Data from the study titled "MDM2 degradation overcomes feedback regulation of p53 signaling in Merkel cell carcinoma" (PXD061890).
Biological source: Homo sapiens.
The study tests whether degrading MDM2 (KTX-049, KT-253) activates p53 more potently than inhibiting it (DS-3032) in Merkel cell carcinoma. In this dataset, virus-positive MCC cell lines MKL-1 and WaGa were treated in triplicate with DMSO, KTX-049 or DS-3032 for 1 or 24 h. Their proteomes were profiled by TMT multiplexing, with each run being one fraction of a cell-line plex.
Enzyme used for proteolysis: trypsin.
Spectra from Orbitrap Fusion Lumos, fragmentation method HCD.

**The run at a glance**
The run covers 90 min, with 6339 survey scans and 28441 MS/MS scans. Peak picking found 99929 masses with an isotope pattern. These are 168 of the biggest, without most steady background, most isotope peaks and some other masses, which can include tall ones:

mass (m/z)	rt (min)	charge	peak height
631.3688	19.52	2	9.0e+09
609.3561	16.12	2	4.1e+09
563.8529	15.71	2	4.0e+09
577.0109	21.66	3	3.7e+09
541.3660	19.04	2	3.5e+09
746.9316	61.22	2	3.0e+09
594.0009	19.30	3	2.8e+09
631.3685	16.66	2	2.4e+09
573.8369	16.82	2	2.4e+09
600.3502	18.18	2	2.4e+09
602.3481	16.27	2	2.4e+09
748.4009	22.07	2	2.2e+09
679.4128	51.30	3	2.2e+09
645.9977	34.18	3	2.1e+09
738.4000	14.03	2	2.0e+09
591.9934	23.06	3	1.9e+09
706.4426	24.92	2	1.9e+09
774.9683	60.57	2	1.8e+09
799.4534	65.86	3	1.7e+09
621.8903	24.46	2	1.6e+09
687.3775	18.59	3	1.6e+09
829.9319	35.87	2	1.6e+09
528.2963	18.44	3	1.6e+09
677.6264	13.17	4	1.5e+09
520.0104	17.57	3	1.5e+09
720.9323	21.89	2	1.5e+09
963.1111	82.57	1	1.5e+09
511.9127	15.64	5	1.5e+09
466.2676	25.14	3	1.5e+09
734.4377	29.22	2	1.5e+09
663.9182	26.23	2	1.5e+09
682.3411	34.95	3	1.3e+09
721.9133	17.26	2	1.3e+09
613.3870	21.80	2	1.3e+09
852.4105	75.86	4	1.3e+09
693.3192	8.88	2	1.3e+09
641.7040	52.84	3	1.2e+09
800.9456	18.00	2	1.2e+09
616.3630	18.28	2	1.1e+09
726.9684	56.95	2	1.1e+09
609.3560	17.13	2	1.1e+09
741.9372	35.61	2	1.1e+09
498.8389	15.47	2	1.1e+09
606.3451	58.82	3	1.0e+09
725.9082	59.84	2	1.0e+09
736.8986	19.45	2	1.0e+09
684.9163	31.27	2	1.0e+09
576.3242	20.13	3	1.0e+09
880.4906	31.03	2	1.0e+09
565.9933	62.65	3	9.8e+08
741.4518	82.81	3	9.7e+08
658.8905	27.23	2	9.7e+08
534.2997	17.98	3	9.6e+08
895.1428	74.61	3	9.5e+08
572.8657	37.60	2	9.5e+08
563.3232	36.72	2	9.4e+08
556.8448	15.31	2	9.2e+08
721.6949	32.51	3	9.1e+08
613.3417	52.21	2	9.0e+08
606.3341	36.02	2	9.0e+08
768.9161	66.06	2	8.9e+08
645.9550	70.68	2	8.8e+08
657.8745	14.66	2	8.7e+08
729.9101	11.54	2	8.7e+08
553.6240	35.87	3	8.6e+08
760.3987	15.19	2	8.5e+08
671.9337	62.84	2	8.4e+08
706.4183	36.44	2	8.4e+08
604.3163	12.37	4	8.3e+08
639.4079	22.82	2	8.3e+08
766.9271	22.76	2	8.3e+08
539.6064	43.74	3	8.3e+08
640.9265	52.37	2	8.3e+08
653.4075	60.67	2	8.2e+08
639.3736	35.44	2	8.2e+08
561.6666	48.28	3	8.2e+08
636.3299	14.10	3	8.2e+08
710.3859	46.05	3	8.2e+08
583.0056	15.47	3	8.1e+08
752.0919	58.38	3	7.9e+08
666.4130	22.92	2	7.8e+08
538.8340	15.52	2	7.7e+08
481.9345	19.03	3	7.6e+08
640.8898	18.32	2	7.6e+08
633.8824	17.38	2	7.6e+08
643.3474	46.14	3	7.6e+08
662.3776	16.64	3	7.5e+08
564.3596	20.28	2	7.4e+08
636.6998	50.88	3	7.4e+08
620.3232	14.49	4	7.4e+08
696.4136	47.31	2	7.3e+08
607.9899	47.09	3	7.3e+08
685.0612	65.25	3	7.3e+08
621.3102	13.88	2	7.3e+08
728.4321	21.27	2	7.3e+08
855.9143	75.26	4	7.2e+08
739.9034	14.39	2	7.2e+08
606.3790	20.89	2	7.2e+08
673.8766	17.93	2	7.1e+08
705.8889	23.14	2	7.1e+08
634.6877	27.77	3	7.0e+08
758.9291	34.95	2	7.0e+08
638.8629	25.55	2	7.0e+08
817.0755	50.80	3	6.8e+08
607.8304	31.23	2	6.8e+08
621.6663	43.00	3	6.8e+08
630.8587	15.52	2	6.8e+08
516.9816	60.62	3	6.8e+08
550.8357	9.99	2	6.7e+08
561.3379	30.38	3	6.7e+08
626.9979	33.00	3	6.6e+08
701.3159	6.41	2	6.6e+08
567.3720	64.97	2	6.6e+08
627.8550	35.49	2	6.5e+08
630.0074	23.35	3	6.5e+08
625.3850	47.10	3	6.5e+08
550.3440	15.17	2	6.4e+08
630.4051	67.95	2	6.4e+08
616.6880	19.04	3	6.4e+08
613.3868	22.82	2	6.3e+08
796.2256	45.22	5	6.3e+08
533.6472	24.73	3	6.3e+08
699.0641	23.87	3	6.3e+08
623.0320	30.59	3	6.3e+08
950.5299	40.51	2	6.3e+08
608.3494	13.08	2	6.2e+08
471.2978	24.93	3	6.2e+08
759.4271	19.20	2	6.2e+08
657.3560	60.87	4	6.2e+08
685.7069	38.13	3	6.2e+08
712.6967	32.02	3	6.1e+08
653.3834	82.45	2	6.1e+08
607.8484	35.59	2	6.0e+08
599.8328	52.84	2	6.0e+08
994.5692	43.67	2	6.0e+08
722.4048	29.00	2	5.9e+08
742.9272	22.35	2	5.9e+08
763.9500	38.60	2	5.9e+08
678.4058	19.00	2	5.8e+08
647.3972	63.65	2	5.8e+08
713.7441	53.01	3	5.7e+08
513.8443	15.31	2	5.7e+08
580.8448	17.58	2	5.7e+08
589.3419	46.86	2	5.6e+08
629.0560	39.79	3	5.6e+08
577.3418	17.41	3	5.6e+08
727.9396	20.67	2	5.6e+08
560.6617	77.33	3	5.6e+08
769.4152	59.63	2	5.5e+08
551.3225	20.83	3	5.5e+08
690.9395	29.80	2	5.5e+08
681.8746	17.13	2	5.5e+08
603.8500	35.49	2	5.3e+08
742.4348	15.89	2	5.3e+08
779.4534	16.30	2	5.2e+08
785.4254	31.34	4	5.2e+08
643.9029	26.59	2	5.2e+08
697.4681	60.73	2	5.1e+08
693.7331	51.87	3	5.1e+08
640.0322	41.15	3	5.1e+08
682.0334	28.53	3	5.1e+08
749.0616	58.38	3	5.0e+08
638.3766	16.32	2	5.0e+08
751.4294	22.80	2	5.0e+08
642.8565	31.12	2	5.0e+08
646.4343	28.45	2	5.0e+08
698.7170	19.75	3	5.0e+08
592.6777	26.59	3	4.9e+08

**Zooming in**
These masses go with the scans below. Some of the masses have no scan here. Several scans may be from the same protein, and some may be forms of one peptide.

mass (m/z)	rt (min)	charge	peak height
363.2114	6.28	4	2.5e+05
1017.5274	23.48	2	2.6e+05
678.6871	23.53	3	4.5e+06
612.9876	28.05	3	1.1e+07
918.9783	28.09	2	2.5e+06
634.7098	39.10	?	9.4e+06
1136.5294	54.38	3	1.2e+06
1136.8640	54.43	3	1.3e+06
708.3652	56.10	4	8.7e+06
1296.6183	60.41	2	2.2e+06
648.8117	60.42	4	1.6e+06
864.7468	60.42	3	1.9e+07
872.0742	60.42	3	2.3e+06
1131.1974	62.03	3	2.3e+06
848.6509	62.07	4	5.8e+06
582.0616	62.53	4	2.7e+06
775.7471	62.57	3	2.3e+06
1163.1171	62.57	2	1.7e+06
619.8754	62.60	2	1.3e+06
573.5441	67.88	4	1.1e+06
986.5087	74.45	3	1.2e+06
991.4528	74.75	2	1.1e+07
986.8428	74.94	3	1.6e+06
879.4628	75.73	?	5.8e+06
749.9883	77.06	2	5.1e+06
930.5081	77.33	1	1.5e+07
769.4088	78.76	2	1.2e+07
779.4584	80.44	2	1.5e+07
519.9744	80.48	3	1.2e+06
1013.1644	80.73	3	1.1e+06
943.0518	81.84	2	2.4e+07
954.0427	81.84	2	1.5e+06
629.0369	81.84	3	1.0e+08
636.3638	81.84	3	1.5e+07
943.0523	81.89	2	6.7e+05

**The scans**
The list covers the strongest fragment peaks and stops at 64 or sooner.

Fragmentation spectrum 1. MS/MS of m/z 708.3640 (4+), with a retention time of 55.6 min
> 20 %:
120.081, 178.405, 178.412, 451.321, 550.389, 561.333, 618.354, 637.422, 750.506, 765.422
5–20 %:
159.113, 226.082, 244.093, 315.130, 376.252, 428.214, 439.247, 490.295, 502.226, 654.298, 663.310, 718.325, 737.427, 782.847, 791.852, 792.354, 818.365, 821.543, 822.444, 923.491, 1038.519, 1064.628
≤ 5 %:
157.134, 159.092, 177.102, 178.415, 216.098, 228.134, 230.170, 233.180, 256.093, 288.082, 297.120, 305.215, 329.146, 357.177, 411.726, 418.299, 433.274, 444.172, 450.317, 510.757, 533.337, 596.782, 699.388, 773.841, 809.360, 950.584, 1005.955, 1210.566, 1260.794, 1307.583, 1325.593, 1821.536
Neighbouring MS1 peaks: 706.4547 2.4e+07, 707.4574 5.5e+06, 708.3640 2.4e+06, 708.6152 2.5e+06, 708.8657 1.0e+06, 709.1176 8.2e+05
Labelled peaks: 451.321 (y1), 550.389 (y2), 637.422 (y3), 750.506 (y4), 821.543 (y5), 950.584 (y6), 1064.628 (y7), 376.252 (b1), 433.274 (b2), 490.295 (b3), 561.333 (b4), 618.354 (b5), 765.422 (b6), 822.444 (b7), 923.491 (b8), 1038.519 (b9), 1210.566 (b11), 1325.593 (b12), 1307.583 (b12-H2O), 533.337 (a4), 737.427 (a6), 216.098 (internal-DQ-CO), 228.134 (internal-IN), 244.093 (internal-DQ), 288.082 (internal-DGD), 297.120 (internal-NEA-H2O), 315.130 (internal-NEA), 329.146 (internal-QEA), 357.177 (internal-INE), 428.214 (internal-EAIN), 444.172 (internal-DQEA), 120.081 (imm(F)), 305.215 (whole tag)
Call: [TMTpro]-AGGAGFGTDGDDQEAINEAISVK[TMTpro]
Estimated probability: 0.99

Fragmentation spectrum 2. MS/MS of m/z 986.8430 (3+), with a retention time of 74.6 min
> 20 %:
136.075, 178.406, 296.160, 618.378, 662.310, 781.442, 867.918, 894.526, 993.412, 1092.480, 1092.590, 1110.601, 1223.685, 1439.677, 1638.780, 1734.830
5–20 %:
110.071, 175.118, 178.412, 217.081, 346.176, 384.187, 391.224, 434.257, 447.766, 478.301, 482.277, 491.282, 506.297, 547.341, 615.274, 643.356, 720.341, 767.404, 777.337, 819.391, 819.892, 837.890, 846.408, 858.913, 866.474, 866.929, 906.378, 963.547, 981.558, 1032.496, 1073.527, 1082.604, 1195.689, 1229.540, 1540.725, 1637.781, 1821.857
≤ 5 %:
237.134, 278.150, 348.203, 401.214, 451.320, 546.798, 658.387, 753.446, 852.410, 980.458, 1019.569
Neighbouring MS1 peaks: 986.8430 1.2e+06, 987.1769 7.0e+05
Labelled peaks: 175.118 (y1), 401.214 (y3), 662.310 (y6), 777.337 (y7), 906.378 (y8), 993.412 (y9), 1092.480 (y10), 1229.540 (y11), 615.274 (y11^2+), 1439.677 (y13), 720.341 (y13^2+), 1540.725 (y14), 1637.781 (y15), 819.391 (y15^2+), 1734.830 (y16), 867.918 (y16^2+), 1032.496 (y19^2+), 434.257 (b1), 547.341 (b2), 618.378 (b3), 781.442 (b4), 894.526 (b5), 981.558 (b6), 1110.601 (b7), 1223.685 (b8), 384.187 (y3-NH3), 858.913 (y16-H2O^2+), 963.547 (b6-H2O), 1092.590 (b7-H2O), 753.446 (a4), 1082.604 (a7), 1195.689 (a8), 217.081 (internal-SE), 237.134 (internal-HV), 278.150 (internal-PPT-H2O), 296.160 (internal-PPT), 348.203 (internal-PLH), 506.297 (internal-PPTPL), 643.356 (internal-PPTPLH), 110.071 (imm(H)), 136.075 (imm(Y)), 819.892 (y15^2+ isotope), 1638.780 (y15 isotope)
Call: [TMTpro]-ELAYLSELPPTPLHVSEDSSSPER as its M+1 isotope
Estimated probability: 0.99

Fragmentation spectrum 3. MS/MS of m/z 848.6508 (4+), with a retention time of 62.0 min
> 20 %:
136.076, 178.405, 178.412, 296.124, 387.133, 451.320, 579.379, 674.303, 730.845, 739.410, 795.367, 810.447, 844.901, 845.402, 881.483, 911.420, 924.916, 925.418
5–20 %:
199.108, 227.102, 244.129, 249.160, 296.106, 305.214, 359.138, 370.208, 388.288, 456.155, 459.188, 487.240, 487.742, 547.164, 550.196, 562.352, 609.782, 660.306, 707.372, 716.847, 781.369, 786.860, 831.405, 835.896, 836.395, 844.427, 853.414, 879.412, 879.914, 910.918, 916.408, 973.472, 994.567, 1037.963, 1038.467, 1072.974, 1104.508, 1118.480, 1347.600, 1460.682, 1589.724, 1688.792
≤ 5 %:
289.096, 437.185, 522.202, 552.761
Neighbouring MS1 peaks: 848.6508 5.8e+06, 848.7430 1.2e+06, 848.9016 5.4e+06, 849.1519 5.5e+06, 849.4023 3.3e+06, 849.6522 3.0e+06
Labelled peaks: 451.320 (y1), 579.379 (y2), 739.410 (y3), 370.208 (y3^2+), 810.447 (y4), 881.483 (y5), 994.567 (y6), 707.372 (b3), 844.427 (b4), 973.472 (b5), 487.240 (b5^2+), 1104.508 (b6), 552.761 (b6^2+), 609.782 (b7^2+), 1347.600 (b8), 674.303 (b8^2+), 1460.682 (b9), 730.845 (b9^2+), 1589.724 (b10), 795.367 (b10^2+), 1688.792 (b11), 844.901 (b11^2+), 924.916 (b12^2+), 1037.963 (b14^2+), 562.352 (y2-NH3), 786.860 (b10-NH3^2+), 835.896 (b11-H2O^2+), 836.395 (b11-NH3^2+), 916.408 (b12-NH3^2+), 199.108 (internal-PE-CO), 227.102 (internal-PE), 289.096 (internal-C[Carbamidomethyl]Q), 387.133 (internal-C[Carbamidomethyl]PE), 437.185 (internal-C[Carbamidomethyl]YL), 547.164 (internal-C[Carbamidomethyl]PEC[Carbamidomethyl]), 550.196 (internal-PEC[Carbamidomethyl]Y), 136.076 (imm(Y)), 305.214 (whole tag), 487.742 (b5^2+ isotope), 845.402 (b11^2+ isotope), 925.418 (b12^2+ isotope), 1038.467 (b14^2+ isotope)
Call: [TMTpro]-IC[Carbamidomethyl]EHEMNEIEVC[Carbamidomethyl]PEC[Carbamidomethyl]YLAAC[Carbamidomethyl]QK[TMTpro]
Estimated probability: 0.99

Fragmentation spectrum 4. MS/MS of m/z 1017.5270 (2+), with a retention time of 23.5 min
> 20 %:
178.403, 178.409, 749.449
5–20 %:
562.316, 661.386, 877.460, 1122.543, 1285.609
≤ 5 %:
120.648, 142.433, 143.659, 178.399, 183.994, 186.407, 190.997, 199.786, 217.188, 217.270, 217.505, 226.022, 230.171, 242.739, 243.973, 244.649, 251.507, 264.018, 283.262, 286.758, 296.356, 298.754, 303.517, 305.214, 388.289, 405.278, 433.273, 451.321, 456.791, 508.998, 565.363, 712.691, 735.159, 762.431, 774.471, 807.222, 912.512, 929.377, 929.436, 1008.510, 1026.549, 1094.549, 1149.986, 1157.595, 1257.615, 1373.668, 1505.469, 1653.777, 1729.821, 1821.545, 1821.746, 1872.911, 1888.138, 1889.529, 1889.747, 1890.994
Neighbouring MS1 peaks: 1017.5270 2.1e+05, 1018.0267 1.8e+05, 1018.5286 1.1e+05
Labelled peaks: 451.321 (y1), 565.363 (y2), 749.449 (y4), 912.512 (y5), 1026.549 (y6), 1157.595 (y7), 1373.668 (y9), 433.273 (b1), 562.316 (b2), 661.386 (b3), 762.431 (b4), 877.460 (b5), 1122.543 (b7), 1285.609 (b8), 405.278 (a1), 1094.549 (a7), 1257.615 (a8), 305.214 (whole tag)
Call: [TMTpro]-QEVTDMNYPSNK[TMTpro]
Estimated probability: 0.99

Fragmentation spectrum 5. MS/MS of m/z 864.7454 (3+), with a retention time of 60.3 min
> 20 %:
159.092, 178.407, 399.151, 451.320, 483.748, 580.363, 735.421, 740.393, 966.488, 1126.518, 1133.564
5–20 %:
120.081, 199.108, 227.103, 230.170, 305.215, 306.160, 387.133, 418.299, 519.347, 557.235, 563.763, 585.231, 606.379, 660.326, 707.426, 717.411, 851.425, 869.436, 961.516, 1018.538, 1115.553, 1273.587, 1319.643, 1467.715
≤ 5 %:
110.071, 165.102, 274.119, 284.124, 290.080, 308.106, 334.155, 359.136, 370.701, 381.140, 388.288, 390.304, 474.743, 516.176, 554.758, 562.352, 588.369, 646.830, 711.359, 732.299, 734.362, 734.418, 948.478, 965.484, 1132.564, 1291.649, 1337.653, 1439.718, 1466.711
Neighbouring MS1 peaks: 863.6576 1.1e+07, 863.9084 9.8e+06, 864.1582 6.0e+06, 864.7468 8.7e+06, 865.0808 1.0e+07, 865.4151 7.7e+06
Labelled peaks: 451.320 (y1), 580.363 (y2), 740.393 (y3), 370.701 (y3^2+), 869.436 (y4), 966.488 (y5), 483.748 (y5^2+), 1126.518 (y6), 563.763 (y6^2+), 1273.587 (y7), 418.299 (b1), 519.347 (b2), 606.379 (b3), 735.421 (b4), 961.516 (b6), 1018.538 (b7), 1133.564 (b8), 1319.643 (b9), 1466.711 (b10), 562.352 (y2-H2O), 851.425 (y4-H2O), 948.478 (y5-H2O), 474.743 (y5-H2O^2+), 554.758 (y6-H2O^2+), 588.369 (b3-H2O), 717.411 (b4-H2O), 1115.553 (b8-H2O), 390.304 (a1), 707.426 (a4), 1291.649 (a9), 199.108 (internal-EP-CO), 227.103 (internal-EP), 284.124 (internal-PEG), 290.080 (internal-EC[Carbamidomethyl]), 306.160 (internal-WF-CO), 308.106 (internal-FC[Carbamidomethyl]), 334.155 (internal-WF), 359.136 (internal-GDW), 387.133 (internal-C[Carbamidomethyl]PE), 399.151 (internal-PEGD), 516.176 (internal-PEC[Carbamidomethyl]E), 585.231 (internal-PEGDW), 732.299 (internal-PEGDWF), 120.081 (imm(F)), 159.092 (imm(W)), 305.215 (whole tag), 1467.715 (b10 isotope)
Call: [TMTpro]-LTSEPEGDWFC[Carbamidomethyl]PEC[Carbamidomethyl]EK[TMTpro]
Estimated probability: 0.99

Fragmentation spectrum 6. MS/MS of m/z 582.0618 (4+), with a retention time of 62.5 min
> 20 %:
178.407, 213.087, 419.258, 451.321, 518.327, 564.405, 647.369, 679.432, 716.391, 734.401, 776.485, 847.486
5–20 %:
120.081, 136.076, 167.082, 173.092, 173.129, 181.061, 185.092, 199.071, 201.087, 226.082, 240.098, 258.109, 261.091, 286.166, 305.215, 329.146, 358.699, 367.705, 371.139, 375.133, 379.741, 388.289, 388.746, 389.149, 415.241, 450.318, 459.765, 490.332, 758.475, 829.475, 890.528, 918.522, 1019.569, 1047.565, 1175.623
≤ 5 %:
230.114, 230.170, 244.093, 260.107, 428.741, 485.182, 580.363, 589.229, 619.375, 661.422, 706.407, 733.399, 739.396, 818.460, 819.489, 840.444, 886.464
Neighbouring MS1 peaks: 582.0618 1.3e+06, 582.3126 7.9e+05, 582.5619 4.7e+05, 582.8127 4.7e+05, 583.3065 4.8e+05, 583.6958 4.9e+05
Labelled peaks: 451.321 (y1), 564.405 (y2), 679.432 (y3), 776.485 (y4), 388.746 (y4^2+), 890.528 (y5), 1019.569 (y6), 419.258 (b1), 518.327 (b2), 647.369 (b3), 734.401 (b4), 847.486 (b5), 918.522 (b6), 1047.565 (b7), 1175.623 (b8), 661.422 (y3-H2O), 758.475 (y4-H2O), 379.741 (y4-H2O^2+), 716.391 (b4-H2O), 829.475 (b5-H2O), 490.332 (a2), 619.375 (a3), 706.407 (a4), 819.489 (a5), 173.092 (internal-AE-CO), 185.092 (internal-PD-CO), 201.087 (internal-AE), 213.087 (internal-PD), 226.082 (internal-EN-H2O), 230.114 (internal-EQ-CO), 240.098 (internal-EQ-H2O), 244.093 (internal-EN), 258.109 (internal-EQ), 260.107 (internal-QM), 261.091 (internal-ME), 329.146 (internal-AEQ), 371.139 (internal-EQM-H2O), 375.133 (internal-MEN), 389.149 (internal-EQM), 305.215 (whole tag)
Call: [TMTpro]-NVESIAEQMENPDLK[TMTpro]
Estimated probability: 0.99

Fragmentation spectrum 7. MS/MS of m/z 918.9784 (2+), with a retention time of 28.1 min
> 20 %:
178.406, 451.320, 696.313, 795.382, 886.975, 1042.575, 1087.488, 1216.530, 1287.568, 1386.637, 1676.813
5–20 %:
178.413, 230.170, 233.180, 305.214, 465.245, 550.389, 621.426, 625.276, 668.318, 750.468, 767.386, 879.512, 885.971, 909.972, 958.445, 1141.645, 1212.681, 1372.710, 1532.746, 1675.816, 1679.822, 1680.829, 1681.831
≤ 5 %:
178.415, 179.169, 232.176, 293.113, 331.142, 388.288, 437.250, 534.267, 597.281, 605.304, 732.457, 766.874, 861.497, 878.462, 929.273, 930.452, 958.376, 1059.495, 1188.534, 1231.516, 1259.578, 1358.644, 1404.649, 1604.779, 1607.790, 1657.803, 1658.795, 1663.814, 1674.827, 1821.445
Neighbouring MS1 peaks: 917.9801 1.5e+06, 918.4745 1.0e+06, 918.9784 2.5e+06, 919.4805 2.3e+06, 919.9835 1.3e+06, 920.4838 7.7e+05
Labelled peaks: 451.320 (y1), 550.389 (y2), 621.426 (y3), 750.468 (y4), 879.512 (y5), 1042.575 (y6), 1141.645 (y7), 1212.681 (y8), 1372.710 (y9), 465.245 (b1), 625.276 (b2), 696.313 (b3), 795.382 (b4), 958.445 (b5), 1087.488 (b6), 1216.530 (b7), 1287.568 (b8), 1386.637 (b9), 732.457 (y4-H2O), 861.497 (y5-H2O), 437.250 (a1), 597.281 (a2), 668.318 (a3), 767.386 (a4), 930.452 (a5), 1059.495 (a6), 1188.534 (a7), 1259.578 (a8), 1358.644 (a9), 909.972 (parent-H2O^2+), 293.113 (internal-YE), 331.142 (internal-C[Carbamidomethyl]AV), 305.214 (whole tag)
Call: [TMTpro]-C[Carbamidomethyl]C[Carbamidomethyl]AVYEEAVK[TMTpro]
Estimated probability: 0.99

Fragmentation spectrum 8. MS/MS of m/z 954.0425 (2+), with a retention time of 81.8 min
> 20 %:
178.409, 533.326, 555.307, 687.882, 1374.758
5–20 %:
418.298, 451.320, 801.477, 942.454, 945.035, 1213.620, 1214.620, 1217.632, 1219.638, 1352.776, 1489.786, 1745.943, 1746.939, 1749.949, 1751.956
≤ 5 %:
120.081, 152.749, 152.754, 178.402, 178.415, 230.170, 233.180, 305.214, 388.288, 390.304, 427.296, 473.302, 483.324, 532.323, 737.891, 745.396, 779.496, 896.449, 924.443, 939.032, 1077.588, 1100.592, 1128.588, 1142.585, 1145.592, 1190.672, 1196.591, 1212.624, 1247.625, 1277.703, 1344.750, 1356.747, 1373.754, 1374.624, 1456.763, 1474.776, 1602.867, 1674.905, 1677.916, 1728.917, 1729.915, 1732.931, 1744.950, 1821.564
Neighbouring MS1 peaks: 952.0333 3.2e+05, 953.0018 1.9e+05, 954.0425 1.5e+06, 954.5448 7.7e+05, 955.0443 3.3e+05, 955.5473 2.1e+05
Labelled peaks: 451.320 (y1), 779.496 (y4), 1077.588 (y6), 1190.672 (y7), 1277.703 (y8), 1374.758 (y9), 687.882 (y9^2+), 1489.786 (y10), 745.396 (y10^2+), 418.298 (b1), 533.326 (b2), 1128.588 (b7), 1456.763 (b10), 1356.747 (y9-H2O), 390.304 (a1), 1100.592 (a7), 945.035 (parent-H2O^2+), 120.081 (imm(F)), 305.214 (whole tag)
Call: [TMTpro]-LDPSIFESLQK[TMTpro] with a sodium ion in place of a proton (+21.982 Da); the site is not settled
Estimated probability: 0.90

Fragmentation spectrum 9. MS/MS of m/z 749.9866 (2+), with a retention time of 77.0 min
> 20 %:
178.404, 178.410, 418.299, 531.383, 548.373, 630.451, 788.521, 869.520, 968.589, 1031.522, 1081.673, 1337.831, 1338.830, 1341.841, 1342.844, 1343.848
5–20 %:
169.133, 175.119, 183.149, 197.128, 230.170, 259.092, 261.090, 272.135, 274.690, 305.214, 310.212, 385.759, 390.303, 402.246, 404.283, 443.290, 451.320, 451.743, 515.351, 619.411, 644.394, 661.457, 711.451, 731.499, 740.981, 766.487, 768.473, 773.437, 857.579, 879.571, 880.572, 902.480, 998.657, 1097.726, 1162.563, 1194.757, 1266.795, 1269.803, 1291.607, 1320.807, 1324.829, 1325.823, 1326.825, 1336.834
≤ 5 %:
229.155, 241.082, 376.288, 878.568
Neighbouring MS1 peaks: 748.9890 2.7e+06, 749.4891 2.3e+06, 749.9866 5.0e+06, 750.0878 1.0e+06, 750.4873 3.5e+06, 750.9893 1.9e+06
Labelled peaks: 175.119 (y1), 402.246 (y3), 711.451 (y6), 768.473 (y7), 869.520 (y8), 968.589 (y9), 1081.673 (y10), 418.299 (b1), 531.383 (b2), 630.451 (b3), 731.499 (b4), 788.521 (b5), 998.657 (b7), 1097.726 (b8), 272.135 (y2-NH3), 390.303 (a1), 740.981 (parent-H2O^2+), 310.212 (internal-PLV), 305.214 (whole tag)
Call: [TMTpro]-LLVTGPLVLNR
Estimated probability: 0.99

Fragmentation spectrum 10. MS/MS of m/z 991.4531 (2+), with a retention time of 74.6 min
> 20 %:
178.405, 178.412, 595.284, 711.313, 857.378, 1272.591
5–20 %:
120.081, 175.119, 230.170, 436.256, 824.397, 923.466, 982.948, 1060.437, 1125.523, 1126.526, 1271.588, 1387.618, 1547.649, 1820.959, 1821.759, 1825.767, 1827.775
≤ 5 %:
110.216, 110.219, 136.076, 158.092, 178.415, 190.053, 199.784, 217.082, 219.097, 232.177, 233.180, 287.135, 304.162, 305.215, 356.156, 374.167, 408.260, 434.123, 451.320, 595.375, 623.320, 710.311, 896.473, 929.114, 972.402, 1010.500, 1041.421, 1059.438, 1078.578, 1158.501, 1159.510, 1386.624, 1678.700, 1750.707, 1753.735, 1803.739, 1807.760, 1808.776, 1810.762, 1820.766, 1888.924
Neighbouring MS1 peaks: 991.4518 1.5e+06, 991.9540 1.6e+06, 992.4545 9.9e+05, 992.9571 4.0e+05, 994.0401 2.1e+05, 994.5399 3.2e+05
Labelled peaks: 175.119 (y1), 304.162 (y2), 595.284 (y5), 710.311 (y6), 857.378 (y7), 972.402 (y8), 1059.438 (y9), 1158.501 (y10), 1271.588 (y11), 1386.624 (y12), 436.256 (b1), 711.313 (b3), 824.397 (b4), 923.466 (b5), 1010.500 (b6), 1125.523 (b7), 1272.591 (b8), 1387.618 (b9), 158.092 (y1-NH3), 287.135 (y2-NH3), 374.167 (y3-NH3), 1041.421 (y9-H2O), 408.260 (a1), 217.082 (internal-SE), 120.081 (imm(F)), 305.215 (whole tag), 1060.437 (y9 isotope), 1126.526 (b7 isotope)
Call: [TMTpro]-MC[Carbamidomethyl]DLVSDFDGFSER
Estimated probability: 0.99

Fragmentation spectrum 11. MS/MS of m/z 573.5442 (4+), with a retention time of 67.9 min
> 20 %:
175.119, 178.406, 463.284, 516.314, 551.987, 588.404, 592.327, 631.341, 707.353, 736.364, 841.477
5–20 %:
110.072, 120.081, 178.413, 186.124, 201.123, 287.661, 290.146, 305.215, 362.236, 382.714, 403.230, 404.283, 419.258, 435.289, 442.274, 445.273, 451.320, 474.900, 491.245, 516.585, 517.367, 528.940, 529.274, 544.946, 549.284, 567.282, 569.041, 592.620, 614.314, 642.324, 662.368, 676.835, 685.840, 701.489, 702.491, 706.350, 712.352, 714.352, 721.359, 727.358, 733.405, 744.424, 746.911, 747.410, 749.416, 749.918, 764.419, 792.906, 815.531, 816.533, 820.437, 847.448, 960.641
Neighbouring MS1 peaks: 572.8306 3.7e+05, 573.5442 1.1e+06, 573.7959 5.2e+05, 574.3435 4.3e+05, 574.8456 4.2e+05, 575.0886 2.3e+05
Labelled peaks: none
Call: none found

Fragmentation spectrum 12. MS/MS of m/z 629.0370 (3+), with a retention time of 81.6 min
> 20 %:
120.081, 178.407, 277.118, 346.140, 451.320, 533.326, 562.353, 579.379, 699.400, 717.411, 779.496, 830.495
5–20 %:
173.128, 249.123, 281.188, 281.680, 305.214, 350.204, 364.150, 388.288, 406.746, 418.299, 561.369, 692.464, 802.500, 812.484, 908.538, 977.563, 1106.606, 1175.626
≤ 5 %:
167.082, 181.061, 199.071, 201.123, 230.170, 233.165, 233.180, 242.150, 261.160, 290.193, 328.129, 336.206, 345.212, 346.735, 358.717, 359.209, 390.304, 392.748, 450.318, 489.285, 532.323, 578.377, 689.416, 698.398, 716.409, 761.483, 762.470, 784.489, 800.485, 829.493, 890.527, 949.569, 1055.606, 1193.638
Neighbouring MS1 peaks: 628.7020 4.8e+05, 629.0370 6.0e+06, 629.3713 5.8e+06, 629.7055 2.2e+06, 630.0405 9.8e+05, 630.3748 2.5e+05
Compared with scan 8, the neutral mass is about 21.98 Da lighter. Recurring here: scan 8's b1, b2, y1 and y4. Moved by the same mass: scan 8's b7 to 1106.606, y6 to 1055.606.
Labelled peaks: 451.320 (y1), 579.379 (y2), 290.193 (y2^2+), 692.464 (y3), 346.735 (y3^2+), 779.496 (y4), 908.538 (y5), 1055.606 (y6), 418.299 (b1), 533.326 (b2), 717.411 (b4), 830.495 (b5), 977.563 (b6), 1106.606 (b7), 1193.638 (b8), 561.369 (y2-H2O), 562.353 (y2-NH3), 281.680 (y2-NH3^2+), 761.483 (y4-H2O), 762.470 (y4-NH3), 890.527 (y5-H2O), 699.400 (b4-H2O), 812.484 (b5-H2O), 1175.626 (b8-H2O), 390.304 (a1), 689.416 (a4), 802.500 (a5), 949.569 (a6), 173.128 (internal-SI-CO), 201.123 (internal-SI), 233.165 (internal-IF-CO), 242.150 (internal-LQ), 249.123 (internal-FE-CO), 261.160 (internal-IF), 277.118 (internal-FE), 346.140 (internal-FES-H2O), 364.150 (internal-FES), 120.081 (imm(F)), 305.214 (whole tag)
Call: [TMTpro]-LDPSIFESLQK[TMTpro]
Estimated probability: 0.99

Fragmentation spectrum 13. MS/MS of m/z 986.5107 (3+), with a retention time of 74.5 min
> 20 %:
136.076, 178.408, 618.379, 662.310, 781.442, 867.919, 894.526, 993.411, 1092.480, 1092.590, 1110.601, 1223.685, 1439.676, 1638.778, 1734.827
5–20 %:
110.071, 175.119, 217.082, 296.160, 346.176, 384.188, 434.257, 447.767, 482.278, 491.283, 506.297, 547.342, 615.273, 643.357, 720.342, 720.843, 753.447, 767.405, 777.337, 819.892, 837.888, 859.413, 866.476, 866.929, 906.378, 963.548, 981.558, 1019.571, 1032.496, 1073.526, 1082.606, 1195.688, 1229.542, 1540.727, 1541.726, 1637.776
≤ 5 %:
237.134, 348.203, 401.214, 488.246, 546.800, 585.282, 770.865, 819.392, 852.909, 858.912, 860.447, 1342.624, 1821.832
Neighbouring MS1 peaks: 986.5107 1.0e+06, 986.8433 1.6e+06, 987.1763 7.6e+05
Labelled peaks: 175.119 (y1), 401.214 (y3), 488.246 (y4), 662.310 (y6), 777.337 (y7), 906.378 (y8), 993.411 (y9), 1092.480 (y10), 1229.542 (y11), 615.273 (y11^2+), 1342.624 (y12), 1439.676 (y13), 720.342 (y13^2+), 1540.727 (y14), 770.865 (y14^2+), 1637.776 (y15), 819.392 (y15^2+), 1734.827 (y16), 867.919 (y16^2+), 1032.496 (y19^2+), 434.257 (b1), 547.342 (b2), 618.379 (b3), 781.442 (b4), 894.526 (b5), 981.558 (b6), 1110.601 (b7), 1223.685 (b8), 384.188 (y3-NH3), 858.912 (y16-H2O^2+), 859.413 (y16-NH3^2+), 963.548 (b6-H2O), 1092.590 (b7-H2O), 753.447 (a4), 1082.606 (a7), 1195.688 (a8), 217.082 (internal-SE), 237.134 (internal-HV), 296.160 (internal-PPT), 348.203 (internal-PLH), 506.297 (internal-PPTPL), 643.357 (internal-PPTPLH), 110.071 (imm(H)), 136.076 (imm(Y)), 720.843 (y13^2+ isotope), 819.892 (y15^2+ isotope), 1541.726 (y14 isotope), 1638.778 (y15 isotope)
Call: [TMTpro]-ELAYLSELPPTPLHVSEDSSSPER
Estimated probability: 0.99

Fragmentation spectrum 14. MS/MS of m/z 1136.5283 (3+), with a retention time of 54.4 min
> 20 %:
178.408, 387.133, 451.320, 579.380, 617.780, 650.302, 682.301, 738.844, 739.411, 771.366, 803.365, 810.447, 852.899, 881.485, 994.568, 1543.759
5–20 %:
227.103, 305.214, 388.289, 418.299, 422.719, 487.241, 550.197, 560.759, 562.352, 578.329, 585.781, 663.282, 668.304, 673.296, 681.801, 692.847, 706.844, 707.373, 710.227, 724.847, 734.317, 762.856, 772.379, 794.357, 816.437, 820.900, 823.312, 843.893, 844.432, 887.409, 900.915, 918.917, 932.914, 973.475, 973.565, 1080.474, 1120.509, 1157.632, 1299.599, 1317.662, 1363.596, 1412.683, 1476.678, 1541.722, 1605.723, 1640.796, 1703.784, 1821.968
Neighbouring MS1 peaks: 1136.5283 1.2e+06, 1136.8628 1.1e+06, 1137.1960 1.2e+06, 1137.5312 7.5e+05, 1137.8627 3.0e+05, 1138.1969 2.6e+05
Against scan 3, this peptide measures about 15.99 Da heavier. The peaks in common include scan 3's b5, b5^2+, y1, y2, y3, y4, y5 and y6. Moved by the same mass, divided by the ion's charge: that scan's b6 to 1120.509, b6^2+ to 560.759, b7^2+ to 617.780, b8 to 1363.596, b8^2+ to 682.301.
Labelled peaks: 451.320 (y1), 579.380 (y2), 739.411 (y3), 810.447 (y4), 881.485 (y5), 994.568 (y6), 1157.632 (y7), 1317.662 (y8), 1543.759 (y10), 772.379 (y10^2+), 1703.784 (y11), 418.299 (b1), 578.329 (b2), 707.373 (b3), 844.432 (b4), 422.719 (b4^2+), 973.475 (b5), 487.241 (b5^2+), 1120.509 (b6), 560.759 (b6^2+), 617.780 (b7^2+), 1363.596 (b8), 682.301 (b8^2+), 1476.678 (b9), 738.844 (b9^2+), 1605.723 (b10), 803.365 (b10^2+), 852.899 (b11^2+), 932.914 (b12^2+), 562.352 (y2-NH3), 1299.599 (b8-CH4SO), 673.296 (b8-H2O^2+), 1412.683 (b9-CH4SO), 1541.722 (b10-CH4SO), 794.357 (b10-H2O^2+), 1640.796 (b11-CH4SO), 843.893 (b11-H2O^2+), 816.437 (a4), 227.103 (internal-PE), 387.133 (internal-C[Carbamidomethyl]PE), 550.197 (internal-PEC[Carbamidomethyl]Y), 663.282 (internal-PEC[Carbamidomethyl]YL), 734.317 (internal-PEC[Carbamidomethyl]YLA), 305.214 (whole tag)
Call: [TMTpro]-IC[Carbamidomethyl]EHEM[Oxidation]NEIEVC[Carbamidomethyl]PEC[Carbamidomethyl]YLAAC[Carbamidomethyl]QK[TMTpro]
Estimated probability: 0.99

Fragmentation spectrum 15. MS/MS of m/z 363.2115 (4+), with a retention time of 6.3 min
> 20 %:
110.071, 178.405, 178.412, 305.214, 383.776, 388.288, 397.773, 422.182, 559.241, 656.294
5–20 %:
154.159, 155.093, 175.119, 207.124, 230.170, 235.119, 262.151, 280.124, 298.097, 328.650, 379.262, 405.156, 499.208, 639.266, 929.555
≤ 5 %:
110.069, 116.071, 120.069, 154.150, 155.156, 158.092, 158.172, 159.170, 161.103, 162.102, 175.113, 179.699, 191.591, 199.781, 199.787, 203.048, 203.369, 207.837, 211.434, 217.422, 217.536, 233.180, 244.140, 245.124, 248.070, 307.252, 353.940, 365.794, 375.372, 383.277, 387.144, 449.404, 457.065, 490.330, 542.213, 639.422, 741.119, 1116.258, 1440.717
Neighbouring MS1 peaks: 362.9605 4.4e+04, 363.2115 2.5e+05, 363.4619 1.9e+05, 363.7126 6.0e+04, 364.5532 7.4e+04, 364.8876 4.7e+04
Labelled peaks: 175.119 (y1), 262.151 (y2), 422.182 (y3), 559.241 (y4), 280.124 (y4^2+), 656.294 (y5), 328.650 (y5^2+), 397.773 (b2^2+), 158.092 (y1-NH3), 244.140 (y2-H2O), 245.124 (y2-NH3), 405.156 (y3-NH3), 542.213 (y4-NH3), 639.266 (y5-NH3), 207.124 (internal-PH-CO), 235.119 (internal-PH), 248.070 (internal-C[Carbamidomethyl]S), 298.097 (internal-HC[Carbamidomethyl]), 110.071 (imm(H)), 305.214 (whole tag)
Call: [TMTpro]-GK[TMTpro]PHC[Carbamidomethyl]SR
Estimated probability: 0.99

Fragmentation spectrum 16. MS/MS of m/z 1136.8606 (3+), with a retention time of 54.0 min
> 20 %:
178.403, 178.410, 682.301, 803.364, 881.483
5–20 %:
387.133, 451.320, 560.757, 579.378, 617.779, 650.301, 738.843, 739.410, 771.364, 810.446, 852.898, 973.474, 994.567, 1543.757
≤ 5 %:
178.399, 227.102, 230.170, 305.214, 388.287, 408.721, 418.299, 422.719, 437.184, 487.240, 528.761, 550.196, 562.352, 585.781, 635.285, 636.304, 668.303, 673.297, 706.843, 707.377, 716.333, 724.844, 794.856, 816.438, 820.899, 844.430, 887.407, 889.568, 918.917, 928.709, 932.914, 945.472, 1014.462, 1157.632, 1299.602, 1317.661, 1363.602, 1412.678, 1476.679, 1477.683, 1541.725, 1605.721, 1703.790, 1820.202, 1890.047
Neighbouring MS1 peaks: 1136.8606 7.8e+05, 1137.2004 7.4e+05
Labelled peaks: 451.320 (y1), 579.378 (y2), 739.410 (y3), 810.446 (y4), 881.483 (y5), 994.567 (y6), 1157.632 (y7), 1317.661 (y8), 1543.757 (y10), 1703.790 (y11), 418.299 (b1), 707.377 (b3), 844.430 (b4), 422.719 (b4^2+), 973.474 (b5), 487.240 (b5^2+), 560.757 (b6^2+), 617.779 (b7^2+), 1363.602 (b8), 682.301 (b8^2+), 1476.679 (b9), 738.843 (b9^2+), 1605.721 (b10), 803.364 (b10^2+), 852.898 (b11^2+), 932.914 (b12^2+), 562.352 (y2-NH3), 1299.602 (b8-CH4SO), 673.297 (b8-H2O^2+), 1412.678 (b9-CH4SO), 1541.725 (b10-CH4SO), 794.856 (b10-NH3^2+), 816.438 (a4), 945.472 (a5), 227.102 (internal-PE), 387.133 (internal-C[Carbamidomethyl]PE), 437.184 (internal-C[Carbamidomethyl]YL), 550.196 (internal-PEC[Carbamidomethyl]Y), 305.214 (whole tag), 1477.683 (b9 isotope)
Call: [TMTpro]-IC[Carbamidomethyl]EHEM[Oxidation]NEIEVC[Carbamidomethyl]PEC[Carbamidomethyl]YLAAC[Carbamidomethyl]QK[TMTpro] as its M+1 isotope
Estimated probability: 0.99

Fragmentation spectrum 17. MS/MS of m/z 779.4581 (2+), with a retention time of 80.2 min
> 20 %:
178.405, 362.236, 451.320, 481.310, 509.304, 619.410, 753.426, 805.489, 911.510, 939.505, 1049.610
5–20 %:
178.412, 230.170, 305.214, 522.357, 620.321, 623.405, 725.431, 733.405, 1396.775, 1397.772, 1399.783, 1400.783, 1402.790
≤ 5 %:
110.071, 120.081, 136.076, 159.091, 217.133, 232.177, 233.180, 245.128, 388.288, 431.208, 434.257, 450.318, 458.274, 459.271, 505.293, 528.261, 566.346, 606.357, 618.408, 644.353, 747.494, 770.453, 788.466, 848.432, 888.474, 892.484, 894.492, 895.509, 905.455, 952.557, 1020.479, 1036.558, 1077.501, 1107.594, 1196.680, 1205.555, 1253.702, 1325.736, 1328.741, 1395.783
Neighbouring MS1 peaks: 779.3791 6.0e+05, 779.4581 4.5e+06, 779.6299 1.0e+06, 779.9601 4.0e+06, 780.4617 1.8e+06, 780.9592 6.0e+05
Labelled peaks: 451.320 (y1), 522.357 (y2), 619.410 (y3), 805.489 (y4), 952.557 (y5), 1049.610 (y6), 1196.680 (y7), 362.236 (b1), 509.304 (b2), 606.357 (b3), 753.426 (b4), 939.505 (b5), 1036.558 (b6), 1107.594 (b7), 788.466 (y4-NH3), 481.310 (a2), 725.431 (a4), 911.510 (a5), 770.453 (parent-H2O^2+), 217.133 (internal-FP-CO), 245.128 (internal-FP), 431.208 (internal-PFW), 528.261 (internal-PFWP), 120.081 (imm(F)), 159.091 (imm(W)), 305.214 (whole tag)
Call: [TMTpro]-GFPFWPAK[TMTpro]
Estimated probability: 0.99

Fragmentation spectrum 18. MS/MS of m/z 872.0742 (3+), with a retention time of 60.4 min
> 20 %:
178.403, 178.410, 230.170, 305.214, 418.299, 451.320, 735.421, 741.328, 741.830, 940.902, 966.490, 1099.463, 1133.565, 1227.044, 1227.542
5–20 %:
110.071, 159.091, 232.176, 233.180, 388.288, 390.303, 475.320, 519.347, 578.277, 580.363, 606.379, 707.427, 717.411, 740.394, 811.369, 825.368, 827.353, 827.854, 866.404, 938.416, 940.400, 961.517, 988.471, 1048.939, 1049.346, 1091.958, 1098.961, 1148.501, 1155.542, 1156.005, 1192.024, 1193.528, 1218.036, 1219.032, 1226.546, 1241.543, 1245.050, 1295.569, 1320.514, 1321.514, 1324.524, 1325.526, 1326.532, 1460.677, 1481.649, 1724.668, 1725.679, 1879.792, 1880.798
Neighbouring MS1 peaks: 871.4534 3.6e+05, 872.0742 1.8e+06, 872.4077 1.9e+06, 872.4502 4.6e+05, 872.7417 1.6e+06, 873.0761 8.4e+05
Labelled peaks: none
Call: unknown

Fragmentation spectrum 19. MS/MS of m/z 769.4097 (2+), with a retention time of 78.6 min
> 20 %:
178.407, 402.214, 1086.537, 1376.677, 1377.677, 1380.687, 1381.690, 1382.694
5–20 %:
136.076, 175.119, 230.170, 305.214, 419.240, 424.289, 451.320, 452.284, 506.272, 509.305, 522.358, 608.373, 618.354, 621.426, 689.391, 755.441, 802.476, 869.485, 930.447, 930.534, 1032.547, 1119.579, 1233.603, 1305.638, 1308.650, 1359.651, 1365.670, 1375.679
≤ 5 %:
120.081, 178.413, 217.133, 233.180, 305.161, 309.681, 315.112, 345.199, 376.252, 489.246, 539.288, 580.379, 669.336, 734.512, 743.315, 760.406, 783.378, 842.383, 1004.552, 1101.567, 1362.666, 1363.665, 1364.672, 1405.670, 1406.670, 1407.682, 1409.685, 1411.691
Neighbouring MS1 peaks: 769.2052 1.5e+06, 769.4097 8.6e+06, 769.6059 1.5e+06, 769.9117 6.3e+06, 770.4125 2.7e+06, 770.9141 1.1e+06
Labelled peaks: 175.119 (y1), 419.240 (y3), 506.272 (y4), 669.336 (y5), 783.378 (y6), 930.447 (y7), 1086.537 (y9), 452.284 (b1), 509.305 (b2), 608.373 (b3), 755.441 (b4), 869.485 (b5), 1032.547 (b6), 1119.579 (b7), 305.161 (y2-NH3), 402.214 (y3-NH3), 489.246 (y4-NH3), 1101.567 (b7-H2O), 424.289 (a1), 580.379 (a3), 1004.552 (a6), 760.406 (parent-H2O^2+), 120.081 (imm(F)), 136.076 (imm(Y)), 305.214 (whole tag)
Call: [TMTpro]-FGVFNYSPFR
Estimated probability: 0.99

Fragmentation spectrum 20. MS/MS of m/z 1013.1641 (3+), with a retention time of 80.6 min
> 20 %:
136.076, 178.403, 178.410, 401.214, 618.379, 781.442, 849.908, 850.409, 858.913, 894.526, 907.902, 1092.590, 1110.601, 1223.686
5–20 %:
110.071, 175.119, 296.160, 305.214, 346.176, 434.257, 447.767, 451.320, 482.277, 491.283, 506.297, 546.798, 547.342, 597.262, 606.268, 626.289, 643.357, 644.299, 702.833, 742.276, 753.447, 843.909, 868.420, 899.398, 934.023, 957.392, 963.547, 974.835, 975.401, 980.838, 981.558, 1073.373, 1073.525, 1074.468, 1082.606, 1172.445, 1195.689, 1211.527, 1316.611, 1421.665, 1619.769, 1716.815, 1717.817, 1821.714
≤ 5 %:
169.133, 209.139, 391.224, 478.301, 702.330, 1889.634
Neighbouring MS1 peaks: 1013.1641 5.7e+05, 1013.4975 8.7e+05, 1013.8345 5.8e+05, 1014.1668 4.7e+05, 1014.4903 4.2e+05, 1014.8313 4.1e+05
Relative to scan 13, this peptide measures about 79.96 Da heavier. Shared peaks include scan 13's b3, b4, b5, b6, b7, b8, y1 and y3. Shifted by that mass, divided by the ion's charge: scan 13's y6 to 742.276, y9 to 1073.373, y10 to 1172.445, y16^2+ to 907.902.
Labelled peaks: 175.119 (y1), 401.214 (y3), 742.276 (y6), 1073.373 (y9), 1172.445 (y10), 907.902 (y16^2+), 434.257 (b1), 547.342 (b2), 618.379 (b3), 781.442 (b4), 894.526 (b5), 981.558 (b6), 1110.601 (b7), 1223.686 (b8), 644.299 (y6-H3PO4), 975.401 (y9-H3PO4), 1074.468 (y10-H3PO4), 1211.527 (y11-H3PO4), 606.268 (y11-H3PO4^2+), 1421.665 (y13-H3PO4), 1619.769 (y15-H3PO4), 1716.815 (y16-H3PO4), 858.913 (y16-H3PO4^2+), 963.547 (b6-H2O), 1092.590 (b7-H2O), 753.447 (a4), 1082.606 (a7), 1195.689 (a8), 296.160 (internal-PPT), 506.297 (internal-PPTPL), 643.357 (internal-PPTPLH), 110.071 (imm(H)), 136.076 (imm(Y)), 305.214 (whole tag), 1717.817 (y16-H3PO4 isotope)
Call: [TMTpro]-ELAYLSELPPTPLHVSEDSSS[Phospho]PER
Estimated probability: 0.70
Other possibilities: [TMTpro]-ELAYLSELPPTPLHVSEDS[Phospho]SSPER (0.20); [TMTpro]-ELAYLSELPPTPLHVSEDSS[Phospho]SPER (0.10)

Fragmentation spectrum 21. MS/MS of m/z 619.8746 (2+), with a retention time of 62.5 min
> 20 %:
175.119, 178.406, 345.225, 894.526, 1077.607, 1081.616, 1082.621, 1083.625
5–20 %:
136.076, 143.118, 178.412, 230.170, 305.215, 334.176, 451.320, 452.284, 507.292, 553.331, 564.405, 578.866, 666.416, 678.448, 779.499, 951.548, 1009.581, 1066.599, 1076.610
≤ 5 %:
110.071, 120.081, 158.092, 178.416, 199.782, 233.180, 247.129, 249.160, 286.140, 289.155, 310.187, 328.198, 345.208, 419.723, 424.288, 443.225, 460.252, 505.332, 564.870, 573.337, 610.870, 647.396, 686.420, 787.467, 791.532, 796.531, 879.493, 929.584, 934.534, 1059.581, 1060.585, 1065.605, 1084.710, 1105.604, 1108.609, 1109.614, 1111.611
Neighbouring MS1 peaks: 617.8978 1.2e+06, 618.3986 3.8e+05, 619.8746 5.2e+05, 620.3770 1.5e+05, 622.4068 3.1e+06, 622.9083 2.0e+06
Labelled peaks: 175.119 (y1), 345.225 (y3), 460.252 (y4), 573.337 (y5), 686.420 (y6), 787.467 (y7), 452.284 (b1), 553.331 (b2), 666.416 (b3), 779.499 (b4), 894.526 (b5), 951.548 (b6), 158.092 (y1-NH3), 328.198 (y3-NH3), 443.225 (y4-NH3), 424.288 (a1), 610.870 (parent-H2O^2+), 286.140 (internal-IDG), 120.081 (imm(F)), 305.215 (whole tag)
Call: [TMTpro]-FTLIDGIR
Estimated probability: 0.99

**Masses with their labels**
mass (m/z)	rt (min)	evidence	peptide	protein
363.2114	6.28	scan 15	[TMTpro]-GK[TMTpro]PHC[Carbamidomethyl]SR	RPL6
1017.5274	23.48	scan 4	[TMTpro]-QEVTDMNYPSNK[TMTpro]	SIRT1
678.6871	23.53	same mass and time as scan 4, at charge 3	[TMTpro]-QEVTDMNYPSNK[TMTpro]	SIRT1
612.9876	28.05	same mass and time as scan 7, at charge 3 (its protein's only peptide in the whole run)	[TMTpro]-C[Carbamidomethyl]C[Carbamidomethyl]AVYEEAVK[TMTpro]	UTP6 (rests on one peptide)
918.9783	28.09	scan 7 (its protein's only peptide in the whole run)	[TMTpro]-C[Carbamidomethyl]C[Carbamidomethyl]AVYEEAVK[TMTpro]	UTP6 (rests on one peptide)
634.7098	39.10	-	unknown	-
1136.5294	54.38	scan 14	[TMTpro]-IC[Carbamidomethyl]EHEM[Oxidation]NEIEVC[Carbamidomethyl]PEC[Carbamidomethyl]YLAAC[Carbamidomethyl]QK[TMTpro]	ZMYND8
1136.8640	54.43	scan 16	[TMTpro]-IC[Carbamidomethyl]EHEM[Oxidation]NEIEVC[Carbamidomethyl]PEC[Carbamidomethyl]YLAAC[Carbamidomethyl]QK[TMTpro] as its M+1 isotope	ZMYND8
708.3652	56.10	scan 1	[TMTpro]-AGGAGFGTDGDDQEAINEAISVK[TMTpro]	SIRT1
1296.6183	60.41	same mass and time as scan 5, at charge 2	[TMTpro]-LTSEPEGDWFC[Carbamidomethyl]PEC[Carbamidomethyl]EK[TMTpro]	ZMYND8
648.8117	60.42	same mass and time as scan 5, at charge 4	[TMTpro]-LTSEPEGDWFC[Carbamidomethyl]PEC[Carbamidomethyl]EK[TMTpro]	ZMYND8
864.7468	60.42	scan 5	[TMTpro]-LTSEPEGDWFC[Carbamidomethyl]PEC[Carbamidomethyl]EK[TMTpro]	ZMYND8
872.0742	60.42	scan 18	unknown	-
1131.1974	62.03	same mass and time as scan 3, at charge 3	[TMTpro]-IC[Carbamidomethyl]EHEMNEIEVC[Carbamidomethyl]PEC[Carbamidomethyl]YLAAC[Carbamidomethyl]QK[TMTpro]	ZMYND8
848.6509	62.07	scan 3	[TMTpro]-IC[Carbamidomethyl]EHEMNEIEVC[Carbamidomethyl]PEC[Carbamidomethyl]YLAAC[Carbamidomethyl]QK[TMTpro]	ZMYND8
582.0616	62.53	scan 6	[TMTpro]-NVESIAEQMENPDLK[TMTpro]	SIRT1
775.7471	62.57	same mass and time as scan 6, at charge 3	[TMTpro]-NVESIAEQMENPDLK[TMTpro]	SIRT1
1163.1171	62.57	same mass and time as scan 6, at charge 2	[TMTpro]-NVESIAEQMENPDLK[TMTpro]	SIRT1
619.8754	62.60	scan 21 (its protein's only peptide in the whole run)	[TMTpro]-FTLIDGIR	FAM83D (rests on one peptide)
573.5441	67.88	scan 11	unknown	-
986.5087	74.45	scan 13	[TMTpro]-ELAYLSELPPTPLHVSEDSSSPER	SIRT1
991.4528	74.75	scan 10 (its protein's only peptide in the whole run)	[TMTpro]-MC[Carbamidomethyl]DLVSDFDGFSER	ADSS2 (rests on one peptide)
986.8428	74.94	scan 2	[TMTpro]-ELAYLSELPPTPLHVSEDSSSPER as its M+1 isotope	SIRT1
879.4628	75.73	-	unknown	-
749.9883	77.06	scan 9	[TMTpro]-LLVTGPLVLNR	RPL6
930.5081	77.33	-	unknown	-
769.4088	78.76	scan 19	[TMTpro]-FGVFNYSPFR	ZMYND8
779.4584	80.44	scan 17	[TMTpro]-GFPFWPAK[TMTpro]	ZMYND8
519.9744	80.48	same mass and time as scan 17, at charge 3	[TMTpro]-GFPFWPAK[TMTpro]	ZMYND8
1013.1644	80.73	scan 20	[TMTpro]-ELAYLSELPPTPLHVSEDSSS[Phospho]PER (site uncertain)	SIRT1
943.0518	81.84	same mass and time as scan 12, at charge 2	[TMTpro]-LDPSIFESLQK[TMTpro]	RUVBL1
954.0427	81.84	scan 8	[TMTpro]-LDPSIFESLQK[TMTpro] plus a sodium ion in place of a proton (+21.982 Da), site not determined	RUVBL1
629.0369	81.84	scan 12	[TMTpro]-LDPSIFESLQK[TMTpro]	RUVBL1
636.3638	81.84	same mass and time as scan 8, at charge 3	[TMTpro]-LDPSIFESLQK[TMTpro] with a sodium ion in place of a proton (+21.982 Da); the site is not settled	RUVBL1
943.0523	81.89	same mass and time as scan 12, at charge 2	[TMTpro]-LDPSIFESLQK[TMTpro]	RUVBL1

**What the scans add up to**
- Scans 1, 2, 4, 6, 13 and 20: 4 peptides of NAD-dependent protein deacetylase sirtuin-1 (SIRT1, Q96EB6). These scans cover residues 520-543, 587-601 and 712-746 of its 747 residues.
- Scans 3, 5, 14, 16, 17 and 19: 4 peptides of MYND-type zinc finger-containing chromatin reader ZMYND8 (ZMYND8, Q9ULU4). These scans cover residues 117-132, 244-265, 287-294 and 357-366 of its 1186 residues.
- Scans 9 and 15: 2 peptides of Large ribosomal subunit protein eL6 (RPL6, Q02878). These scans cover residues 40-46 and 173-183 of its 288 residues.